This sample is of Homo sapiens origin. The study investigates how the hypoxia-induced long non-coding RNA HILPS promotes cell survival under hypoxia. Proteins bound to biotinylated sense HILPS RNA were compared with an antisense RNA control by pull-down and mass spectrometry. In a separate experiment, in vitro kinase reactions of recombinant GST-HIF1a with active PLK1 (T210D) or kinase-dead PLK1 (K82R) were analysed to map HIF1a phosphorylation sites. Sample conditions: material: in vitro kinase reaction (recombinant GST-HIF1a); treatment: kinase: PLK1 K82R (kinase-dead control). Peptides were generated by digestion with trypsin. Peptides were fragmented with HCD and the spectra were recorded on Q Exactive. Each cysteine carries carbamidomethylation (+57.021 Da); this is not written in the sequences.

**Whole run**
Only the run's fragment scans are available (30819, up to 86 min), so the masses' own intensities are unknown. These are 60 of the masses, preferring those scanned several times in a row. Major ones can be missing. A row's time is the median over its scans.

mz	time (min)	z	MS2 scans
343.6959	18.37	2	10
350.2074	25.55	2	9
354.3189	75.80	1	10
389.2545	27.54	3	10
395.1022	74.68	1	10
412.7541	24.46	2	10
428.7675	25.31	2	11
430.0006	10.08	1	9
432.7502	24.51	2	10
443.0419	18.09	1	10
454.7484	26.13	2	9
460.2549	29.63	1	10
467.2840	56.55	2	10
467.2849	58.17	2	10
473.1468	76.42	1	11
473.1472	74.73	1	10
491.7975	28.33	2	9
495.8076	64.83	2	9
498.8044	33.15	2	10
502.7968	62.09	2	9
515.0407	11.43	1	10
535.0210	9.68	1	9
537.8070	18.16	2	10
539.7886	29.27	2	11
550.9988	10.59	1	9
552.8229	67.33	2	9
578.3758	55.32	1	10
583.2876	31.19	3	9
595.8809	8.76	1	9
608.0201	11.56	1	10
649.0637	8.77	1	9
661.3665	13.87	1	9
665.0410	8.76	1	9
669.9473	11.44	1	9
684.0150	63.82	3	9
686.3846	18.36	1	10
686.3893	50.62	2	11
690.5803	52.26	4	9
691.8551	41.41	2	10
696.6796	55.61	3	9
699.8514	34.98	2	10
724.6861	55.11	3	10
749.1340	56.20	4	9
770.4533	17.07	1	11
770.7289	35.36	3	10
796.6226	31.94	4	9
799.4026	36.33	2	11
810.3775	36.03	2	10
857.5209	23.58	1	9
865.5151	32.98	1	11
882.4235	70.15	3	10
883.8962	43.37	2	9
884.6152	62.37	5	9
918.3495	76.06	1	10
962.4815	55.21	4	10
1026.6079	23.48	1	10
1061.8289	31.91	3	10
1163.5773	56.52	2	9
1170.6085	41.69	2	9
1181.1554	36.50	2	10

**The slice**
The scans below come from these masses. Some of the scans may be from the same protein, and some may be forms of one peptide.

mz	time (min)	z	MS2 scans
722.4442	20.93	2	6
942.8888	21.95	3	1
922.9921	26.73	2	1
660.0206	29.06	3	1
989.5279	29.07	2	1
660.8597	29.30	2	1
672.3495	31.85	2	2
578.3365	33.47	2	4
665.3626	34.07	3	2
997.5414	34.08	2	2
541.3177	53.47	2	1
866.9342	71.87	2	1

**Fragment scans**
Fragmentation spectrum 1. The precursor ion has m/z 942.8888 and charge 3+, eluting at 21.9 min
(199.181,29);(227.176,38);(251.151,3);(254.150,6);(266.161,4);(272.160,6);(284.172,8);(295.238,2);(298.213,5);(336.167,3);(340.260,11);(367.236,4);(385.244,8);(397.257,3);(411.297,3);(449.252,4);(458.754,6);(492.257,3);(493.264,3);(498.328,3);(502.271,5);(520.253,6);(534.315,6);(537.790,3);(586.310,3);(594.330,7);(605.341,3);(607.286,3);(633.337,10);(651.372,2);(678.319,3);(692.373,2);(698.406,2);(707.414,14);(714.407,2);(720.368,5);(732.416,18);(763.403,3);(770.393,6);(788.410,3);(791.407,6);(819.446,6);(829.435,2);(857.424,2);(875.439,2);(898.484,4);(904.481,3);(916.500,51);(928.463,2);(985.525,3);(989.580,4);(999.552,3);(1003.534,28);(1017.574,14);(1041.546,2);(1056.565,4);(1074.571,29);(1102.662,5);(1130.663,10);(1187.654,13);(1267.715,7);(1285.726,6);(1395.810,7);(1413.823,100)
Peptide call: (+42.01)-M(+15.99)KVSEAALSLLVLILIITSASRSQPK, 60% or anything else, 40%
Assigned peaks: y10 (1074.571) | y10^2 (537.790) | y11 (1187.654) | y11^2 (594.330) | y13 (1413.823) | y13^2 (707.414) | y10-H2O (1056.565) | y13-H2O (1395.810) | y13-H2O^2 (698.406)

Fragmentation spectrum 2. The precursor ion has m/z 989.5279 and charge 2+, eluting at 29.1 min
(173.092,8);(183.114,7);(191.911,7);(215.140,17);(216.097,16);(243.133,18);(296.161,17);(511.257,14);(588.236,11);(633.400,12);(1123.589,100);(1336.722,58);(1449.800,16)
Peptide call: ELATNLNVGTSSSAASSLKK, 90%
Assigned peaks: y6 (633.400) | y12 (1123.589) | y14 (1336.722) | y15 (1449.800) | b2 (243.133) | b3-H2O (296.161) | b5-H2O (511.257) | a2 (215.140) | int(AT) (173.092) | int(TN) (216.097)

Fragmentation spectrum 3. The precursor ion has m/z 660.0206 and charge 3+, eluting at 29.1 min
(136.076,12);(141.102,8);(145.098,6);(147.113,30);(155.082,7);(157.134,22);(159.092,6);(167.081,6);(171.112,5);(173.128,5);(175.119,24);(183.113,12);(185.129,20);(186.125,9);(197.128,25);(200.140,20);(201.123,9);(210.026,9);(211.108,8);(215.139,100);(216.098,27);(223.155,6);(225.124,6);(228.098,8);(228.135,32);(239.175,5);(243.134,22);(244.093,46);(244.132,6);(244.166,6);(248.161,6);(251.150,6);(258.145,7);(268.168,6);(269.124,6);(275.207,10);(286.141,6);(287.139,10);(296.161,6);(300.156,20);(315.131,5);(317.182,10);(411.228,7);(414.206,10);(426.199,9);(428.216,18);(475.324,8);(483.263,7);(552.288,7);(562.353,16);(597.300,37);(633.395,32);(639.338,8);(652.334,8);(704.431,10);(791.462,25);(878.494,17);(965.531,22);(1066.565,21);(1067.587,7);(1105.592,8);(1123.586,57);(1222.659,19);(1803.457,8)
The same neutral mass as scan 2, in a different charge state and at about the same time. Recurring here: scan 2's b2, y6 and y12.
Peptide call: ELATNLNVGTSSSAASSLKK, 99%
Assigned peaks: y1 (147.113) | y2 (275.207) | y4 (475.324) | y5 (562.353) | y6 (633.395) | y7 (704.431) | y8 (791.462) | y9 (878.494) | y10 (965.531) | y10^2 (483.263) | y11 (1066.565) | y12 (1123.586) | y13 (1222.659) | b2 (243.134) | y12-H2O (1105.592) | b2-H2O (225.124) | b3-H2O (296.161) | a2 (215.139) | int(LA-CO) (157.134) | int(SL-CO) (173.128) | int(SL-H2O) (183.113) | int(LA) (185.129) | int(NL-CO) (200.140) | int(SL) (201.123) | int(TN) (216.098) | int(NL) (228.135) | int(VGT) (258.145)

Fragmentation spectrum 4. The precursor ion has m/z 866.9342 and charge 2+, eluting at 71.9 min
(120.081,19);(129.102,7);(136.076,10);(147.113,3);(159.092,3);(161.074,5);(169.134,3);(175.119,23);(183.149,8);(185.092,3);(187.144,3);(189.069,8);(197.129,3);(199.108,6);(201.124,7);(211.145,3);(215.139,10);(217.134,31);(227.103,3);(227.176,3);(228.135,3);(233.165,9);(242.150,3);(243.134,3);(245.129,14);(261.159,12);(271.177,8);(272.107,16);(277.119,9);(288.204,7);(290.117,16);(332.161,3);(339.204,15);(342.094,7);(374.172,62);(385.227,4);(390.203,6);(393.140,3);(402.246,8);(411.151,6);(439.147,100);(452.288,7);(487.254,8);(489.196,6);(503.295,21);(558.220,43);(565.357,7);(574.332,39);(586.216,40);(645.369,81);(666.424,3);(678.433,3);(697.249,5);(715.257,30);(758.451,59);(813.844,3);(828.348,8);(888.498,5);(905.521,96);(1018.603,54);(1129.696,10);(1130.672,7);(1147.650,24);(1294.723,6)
Peptide call: (-17.03)-QDDPFELFIAATNIR, 99%
Assigned peaks: y1 (175.119) | y2 (288.204) | y3 (402.246) | y4 (503.295) | y5 (574.332) | y6 (645.369) | y7 (758.451) | y8 (905.521) | y9 (1018.603) | y10 (1147.650) | y11 (1294.723) | b3 (342.094) | b4 (439.147) | b5 (586.216) | b6 (715.257) | b7 (828.348) | y2-NH3 (271.177) | y8-NH3 (888.498) | b6-H2O (697.249) | a4 (411.151) | a5 (558.220) | int(EL-CO) (215.139) | int(PF-CO) (217.134) | int(NI) (228.135) | int(LF-CO) (233.165) | int(EL) (243.134) | int(PF) (245.129) | int(LF) (261.159) | int(FE) (277.119) | int(PFE) (374.172) | int(FEL) (390.203) | int(PFEL) (487.254) | int(DPFE) (489.196) | Imm-F (120.081)

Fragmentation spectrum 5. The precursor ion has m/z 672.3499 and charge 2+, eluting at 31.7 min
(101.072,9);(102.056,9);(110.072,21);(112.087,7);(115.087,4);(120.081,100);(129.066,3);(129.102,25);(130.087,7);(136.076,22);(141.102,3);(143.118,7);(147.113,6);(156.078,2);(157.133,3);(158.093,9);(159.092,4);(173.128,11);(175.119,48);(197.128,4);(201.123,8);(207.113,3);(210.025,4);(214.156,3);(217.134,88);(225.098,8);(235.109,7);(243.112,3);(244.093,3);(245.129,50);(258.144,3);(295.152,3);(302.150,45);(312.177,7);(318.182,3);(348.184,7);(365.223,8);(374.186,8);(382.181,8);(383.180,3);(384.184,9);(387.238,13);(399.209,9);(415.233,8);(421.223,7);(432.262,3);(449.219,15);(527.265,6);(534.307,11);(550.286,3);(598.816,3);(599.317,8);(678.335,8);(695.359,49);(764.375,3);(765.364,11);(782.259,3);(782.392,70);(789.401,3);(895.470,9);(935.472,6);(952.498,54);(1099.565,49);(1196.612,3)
Peptide call: FPFGISPAQSHR, 99%
Assigned peaks: y1 (175.119) | y2 (312.177) | y3 (399.209) | y4 (527.265) | y6 (695.359) | y6^2 (348.184) | y7 (782.392) | y8 (895.470) | y9 (952.498) | y10 (1099.565) | y10^2 (550.286) | y11 (1196.612) | y11^2 (598.816) | b2 (245.129) | b4 (449.219) | y1-NH3 (158.093) | y2-NH3 (295.152) | y3-NH3 (382.181) | y6-NH3 (678.335) | y7-H2O (764.375) | y7-NH3 (765.364) | y9-NH3 (935.472) | b3-H2O (374.186) | a2 (217.134) | a4 (421.223) | int(IS-CO) (173.128) | int(IS) (201.123) | int(SH) (225.098) | int(GIS) (258.144) | int(PFG) (302.150) | int(FGI) (318.182) | int(PFGI) (415.233) | int(PFGISP) (599.317) | Imm-Q (101.072) | Imm-H (110.072) | Imm-R-NH3 (112.087) | Imm-F (120.081)

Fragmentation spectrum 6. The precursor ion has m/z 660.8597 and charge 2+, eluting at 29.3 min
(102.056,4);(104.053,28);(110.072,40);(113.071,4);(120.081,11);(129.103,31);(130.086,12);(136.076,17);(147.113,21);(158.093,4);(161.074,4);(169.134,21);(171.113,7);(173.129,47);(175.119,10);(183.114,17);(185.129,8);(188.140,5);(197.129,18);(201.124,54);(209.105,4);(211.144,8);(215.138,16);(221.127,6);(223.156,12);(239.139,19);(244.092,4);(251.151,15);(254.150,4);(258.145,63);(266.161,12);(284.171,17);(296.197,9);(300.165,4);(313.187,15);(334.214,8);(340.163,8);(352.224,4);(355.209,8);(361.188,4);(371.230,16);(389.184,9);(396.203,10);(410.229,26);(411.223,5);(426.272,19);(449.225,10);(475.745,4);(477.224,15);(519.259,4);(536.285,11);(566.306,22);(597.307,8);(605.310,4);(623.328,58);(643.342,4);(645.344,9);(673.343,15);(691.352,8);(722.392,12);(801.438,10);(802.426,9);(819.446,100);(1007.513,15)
Peptide call: ISLGMPVGPNAHK, 99%
Assigned peaks: y1 (147.113) | y2 (284.171) | y3 (355.209) | y5 (566.306) | y6 (623.328) | y7 (722.392) | y8 (819.446) | y8^2 (410.229) | y9^2 (475.745) | y10 (1007.513) | b2 (201.124) | b4 (371.230) | y1-H2O (129.103) | y1-NH3 (130.086) | y2-H2O (266.161) | y8-NH3 (802.426) | b2-H2O (183.114) | b3-H2O (296.197) | a2 (173.129) | int(PV-CO) (169.134) | int(LG) (171.113) | int(PV) (197.129) | int(AH) (209.105) | int(PVG) (254.150) | int(SLG) (258.145) | int(GPNA) (340.163) | int(SLGM) (389.184) | int(PVGPNA) (536.285) | Imm-M (104.053) | Imm-H (110.072)

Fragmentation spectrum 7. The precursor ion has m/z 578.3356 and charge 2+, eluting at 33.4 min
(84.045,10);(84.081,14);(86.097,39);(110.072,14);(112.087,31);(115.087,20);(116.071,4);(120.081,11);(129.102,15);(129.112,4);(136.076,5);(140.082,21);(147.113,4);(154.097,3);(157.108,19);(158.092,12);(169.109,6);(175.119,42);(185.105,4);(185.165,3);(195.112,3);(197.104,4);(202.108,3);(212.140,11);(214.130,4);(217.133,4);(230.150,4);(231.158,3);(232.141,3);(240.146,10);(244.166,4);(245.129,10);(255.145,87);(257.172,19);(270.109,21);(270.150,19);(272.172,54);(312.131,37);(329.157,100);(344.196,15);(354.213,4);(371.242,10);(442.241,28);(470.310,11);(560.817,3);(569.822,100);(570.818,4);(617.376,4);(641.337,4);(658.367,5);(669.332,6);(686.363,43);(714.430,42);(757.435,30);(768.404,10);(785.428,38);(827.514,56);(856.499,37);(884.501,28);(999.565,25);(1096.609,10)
Peptide call: RGDLPFVVPR, 99%
Assigned peaks: y1 (175.119) | y2 (272.172) | y3 (371.242) | y4 (470.310) | y5 (617.376) | y6 (714.430) | y7 (827.514) | y9 (999.565) | b2 (214.130) | b3 (329.157) | b4 (442.241) | b5^2 (270.150) | b6 (686.363) | b7 (785.428) | b8 (884.501) | y1-H2O (157.108) | y1-NH3 (158.092) | y2-NH3 (255.145) | y3-NH3 (354.213) | b2-NH3 (197.104) | b3-NH3 (312.131) | b6-NH3 (669.332) | b7-NH3 (768.404) | a1 (129.112) | a6 (658.367) | a7 (757.435) | a8 (856.499) | p-NH3^2 (569.822) | int(PF-CO) (217.133) | int(PF) (245.129) | int(PFV) (344.196) | Imm-L/I (86.097) | Imm-R-NH3 (112.087) | Imm-F (120.081)

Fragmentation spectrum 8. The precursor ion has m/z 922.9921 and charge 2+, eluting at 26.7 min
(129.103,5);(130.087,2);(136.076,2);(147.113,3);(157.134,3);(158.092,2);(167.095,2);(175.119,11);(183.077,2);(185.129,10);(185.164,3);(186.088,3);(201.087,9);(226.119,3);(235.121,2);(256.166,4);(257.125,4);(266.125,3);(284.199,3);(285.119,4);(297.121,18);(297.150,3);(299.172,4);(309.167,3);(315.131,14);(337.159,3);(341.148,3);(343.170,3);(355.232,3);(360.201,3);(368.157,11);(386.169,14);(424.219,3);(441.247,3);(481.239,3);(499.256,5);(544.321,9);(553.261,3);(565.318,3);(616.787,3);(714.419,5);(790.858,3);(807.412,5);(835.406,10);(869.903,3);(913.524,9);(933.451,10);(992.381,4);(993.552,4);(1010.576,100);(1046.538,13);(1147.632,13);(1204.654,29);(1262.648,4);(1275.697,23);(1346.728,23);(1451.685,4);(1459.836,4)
Peptide call: EANALAAGHPAQAVAINAR, 99%
Assigned peaks: y1 (175.119) | y3 (360.201) | y5 (544.321) | y7 (714.419) | y9 (913.524) | y10 (1010.576) | y11 (1147.632) | y12 (1204.654) | y13 (1275.697) | y14 (1346.728) | y15 (1459.836) | b2 (201.087) | b3 (315.131) | b4 (386.169) | b5 (499.256) | b9 (835.406) | y1-NH3 (158.092) | y3-NH3 (343.170) | y10-NH3 (993.552) | b2-H2O (183.077) | b3-H2O (297.121) | b4-H2O (368.157) | b5-H2O (481.239) | b6-NH3 (553.261) | a9 (807.412) | int(AL-CO) (157.134) | int(AL) (185.129) | int(AN) (186.088) | int(HP) (235.121) | int(ALA) (256.166) | int(ANA) (257.125) | int(AGH) (266.125) | int(VAI) (284.199) | int(NAL) (299.172) | int(AVAI) (355.232)

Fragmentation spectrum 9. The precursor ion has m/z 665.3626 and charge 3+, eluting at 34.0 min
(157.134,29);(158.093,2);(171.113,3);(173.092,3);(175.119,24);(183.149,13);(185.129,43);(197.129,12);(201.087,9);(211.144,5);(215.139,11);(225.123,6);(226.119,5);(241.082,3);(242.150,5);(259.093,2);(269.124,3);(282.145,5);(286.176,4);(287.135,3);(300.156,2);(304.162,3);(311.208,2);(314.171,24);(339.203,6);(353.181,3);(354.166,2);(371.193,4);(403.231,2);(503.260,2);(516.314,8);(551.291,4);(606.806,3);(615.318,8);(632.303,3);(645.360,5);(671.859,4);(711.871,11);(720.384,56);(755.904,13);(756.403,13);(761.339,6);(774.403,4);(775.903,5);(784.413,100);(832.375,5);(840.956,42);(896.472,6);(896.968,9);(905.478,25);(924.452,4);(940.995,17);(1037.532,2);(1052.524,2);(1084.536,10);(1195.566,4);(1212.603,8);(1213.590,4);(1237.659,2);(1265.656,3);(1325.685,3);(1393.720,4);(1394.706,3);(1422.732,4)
Peptide call: LAEIGAPIQGNREELVER, 99%
Assigned peaks: y1 (175.119) | y2 (304.162) | y3 (403.231) | y4 (516.314) | y5 (645.360) | y6 (774.403) | y9^2 (551.291) | y10^2 (615.318) | y11^2 (671.859) | y12^2 (720.384) | y13^2 (755.904) | y14^2 (784.413) | y15^2 (840.956) | y16^2 (905.478) | y17^2 (940.995) | b2 (185.129) | b3 (314.171) | y1-NH3 (158.093) | y2-NH3 (287.135) | y9-NH3 (1084.536) | y10-NH3 (1212.603) | y10-NH3^2 (606.806) | y11-NH3 (1325.685) | y12-NH3 (1422.732) | y12-NH3^2 (711.871) | y14-NH3^2 (775.903) | y16-H2O^2 (896.472) | y16-NH3^2 (896.968) | a2 (157.134) | a3 (286.176) | int(IG) (171.113) | int(AE-CO) (173.092) | int(PI-CO) (183.149) | int(AE) (201.087) | int(PI) (211.144) | int(GAP) (226.119) | int(EE-H2O) (241.082) | int(IQ) (242.150) | int(EE) (259.093) | int(EIG-H2O) (282.145) | int(EIG) (300.156) | int(PIQ) (339.203) | int(AEIG) (371.193) | y13^2+i (756.403)

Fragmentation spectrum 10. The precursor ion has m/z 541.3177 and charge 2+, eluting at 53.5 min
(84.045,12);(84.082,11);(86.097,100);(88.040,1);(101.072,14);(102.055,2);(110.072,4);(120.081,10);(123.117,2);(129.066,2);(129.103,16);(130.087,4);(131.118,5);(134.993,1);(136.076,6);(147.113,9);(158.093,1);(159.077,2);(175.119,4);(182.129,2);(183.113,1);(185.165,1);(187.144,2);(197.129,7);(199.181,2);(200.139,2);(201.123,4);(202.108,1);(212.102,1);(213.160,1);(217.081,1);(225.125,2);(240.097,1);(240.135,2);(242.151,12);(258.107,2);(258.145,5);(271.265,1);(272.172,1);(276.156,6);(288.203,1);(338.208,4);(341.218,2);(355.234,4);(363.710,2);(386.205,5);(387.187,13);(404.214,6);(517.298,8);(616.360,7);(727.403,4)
Peptide call: (-17.03)-QLLQVIQEK, 99%
Assigned peaks: y1 (147.113) | y2 (276.156) | y3 (404.214) | y4 (517.298) | y5 (616.360) | b2 (225.125) | b3 (338.208) | y1-H2O (129.103) | y1-NH3 (130.087) | y2-H2O (258.145) | y3-H2O (386.205) | y3-NH3 (387.187) | y6-NH3 (727.403) | y6-H2O^2 (363.710) | a1 (84.045) | a2 (197.129) | int(VI-CO) (185.165) | int(VI) (213.160) | int(QE-H2O) (240.097) | int(LQ) (242.151) | int(QE) (258.107) | int(LQV) (341.218) | int(LLQ) (355.234) | Imm-K-NH3 (84.082) | Imm-L/I (86.097) | Imm-Q (101.072) | Imm-E (102.055)

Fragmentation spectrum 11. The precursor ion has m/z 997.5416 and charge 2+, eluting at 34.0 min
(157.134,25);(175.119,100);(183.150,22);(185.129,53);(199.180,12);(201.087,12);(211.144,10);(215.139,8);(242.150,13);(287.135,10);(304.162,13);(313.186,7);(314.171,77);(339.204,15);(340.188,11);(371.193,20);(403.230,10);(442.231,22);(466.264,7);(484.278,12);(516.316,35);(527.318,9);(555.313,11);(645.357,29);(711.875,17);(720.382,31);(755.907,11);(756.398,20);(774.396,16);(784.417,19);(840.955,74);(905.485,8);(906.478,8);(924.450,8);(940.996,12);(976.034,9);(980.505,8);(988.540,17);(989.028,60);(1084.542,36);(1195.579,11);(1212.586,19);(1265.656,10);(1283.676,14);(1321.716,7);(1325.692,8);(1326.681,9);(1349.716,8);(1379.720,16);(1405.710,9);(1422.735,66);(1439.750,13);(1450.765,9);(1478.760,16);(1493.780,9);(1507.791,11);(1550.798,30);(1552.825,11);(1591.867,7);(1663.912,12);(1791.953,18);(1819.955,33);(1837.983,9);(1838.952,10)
The same neutral mass as scan 9, in a different charge state and at about the same time. Shared peaks include scan 9's y5, y6, y12^2, y13^2, y14^2, y15^2, y16^2 and y17^2.
Peptide call: LAEIGAPIQGNREELVER, 99%
Assigned peaks: y1 (175.119) | y2 (304.162) | y3 (403.230) | y4 (516.316) | y5 (645.357) | y6 (774.396) | y12 (1439.750) | y12^2 (720.382) | y13^2 (755.907) | y14^2 (784.417) | y15^2 (840.955) | y16^2 (905.485) | y17^2 (940.996) | b2 (185.129) | b3 (314.171) | b5 (484.278) | b6 (555.313) | b13 (1349.716) | b14 (1478.760) | b17 (1819.955) | y2-NH3 (287.135) | y6-H2O (756.398) | y9-NH3 (1084.542) | y10-NH3 (1212.586) | y11-NH3 (1325.692) | y12-NH3 (1422.735) | y12-NH3^2 (711.875) | y13-NH3 (1493.780) | y14-NH3 (1550.798) | y16-H2O (1791.953) | b5-H2O (466.264) | a2 (157.134) | a6 (527.318) | a13 (1321.716) | a14 (1450.765) | p-H2O^2 (988.540) | p-NH3^2 (989.028) | int(PI-CO) (183.150) | int(AE) (201.087) | int(PI) (211.144) | int(IQ) (242.150) | int(PIQ) (339.204) | int(AEIG) (371.193)

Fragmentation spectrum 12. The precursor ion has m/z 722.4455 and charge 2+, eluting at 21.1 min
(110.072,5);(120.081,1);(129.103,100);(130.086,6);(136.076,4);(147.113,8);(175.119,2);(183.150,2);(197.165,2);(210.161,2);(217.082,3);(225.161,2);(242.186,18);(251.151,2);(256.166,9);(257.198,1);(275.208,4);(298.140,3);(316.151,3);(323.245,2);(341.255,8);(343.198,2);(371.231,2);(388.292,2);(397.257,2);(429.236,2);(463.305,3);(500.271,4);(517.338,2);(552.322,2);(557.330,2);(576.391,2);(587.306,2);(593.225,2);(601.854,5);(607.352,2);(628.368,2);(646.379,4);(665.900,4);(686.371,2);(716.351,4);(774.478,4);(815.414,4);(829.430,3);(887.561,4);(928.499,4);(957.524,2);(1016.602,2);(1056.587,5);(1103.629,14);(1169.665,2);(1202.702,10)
Peptide call: no peptide assigned

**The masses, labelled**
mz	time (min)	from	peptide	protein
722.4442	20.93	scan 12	unknown	-
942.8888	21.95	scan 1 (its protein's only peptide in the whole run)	(+42.01)-M(+15.99)KVSEAALSLLVLILIITSASRSQPK (uncertain)	CCL16, if the peptide is right (rests on one peptide)
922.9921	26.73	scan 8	EANALAAGHPAQAVAINAR	SPTBN2
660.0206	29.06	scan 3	ELATNLNVGTSSSAASSLKK	ARID1A (or a close relative)
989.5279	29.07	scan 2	ELATNLNVGTSSSAASSLKK	ARID1A (or a close relative)
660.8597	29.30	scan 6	ISLGMPVGPNAHK	SF3B2
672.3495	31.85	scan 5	FPFGISPAQSHR	ARID1A
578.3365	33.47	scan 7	RGDLPFVVPR	MYH9
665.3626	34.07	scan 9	LAEIGAPIQGNREELVER	SF3B2
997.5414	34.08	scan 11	LAEIGAPIQGNREELVER	SF3B2
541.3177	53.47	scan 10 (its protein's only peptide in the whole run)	(-17.03)-QLLQVIQEK	ESF1 (rests on one peptide)
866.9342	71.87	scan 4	(-17.03)-QDDPFELFIAATNIR	NAT10

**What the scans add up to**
- Scans 2, 3 and 5: 2 peptides of AT-rich interactive domain-containing protein 1A (ARID1A, O14497). These scans cover residues 1075-1094 and 1939-1950 of its 2285 residues. 1 of the peptides could also come from a close relative.
- Scans 6, 9 and 11: 2 peptides of Splicing factor 3B subunit 2 (SF3B2, Q13435). These scans cover residues 36-53 and 615-627 of its 895 residues.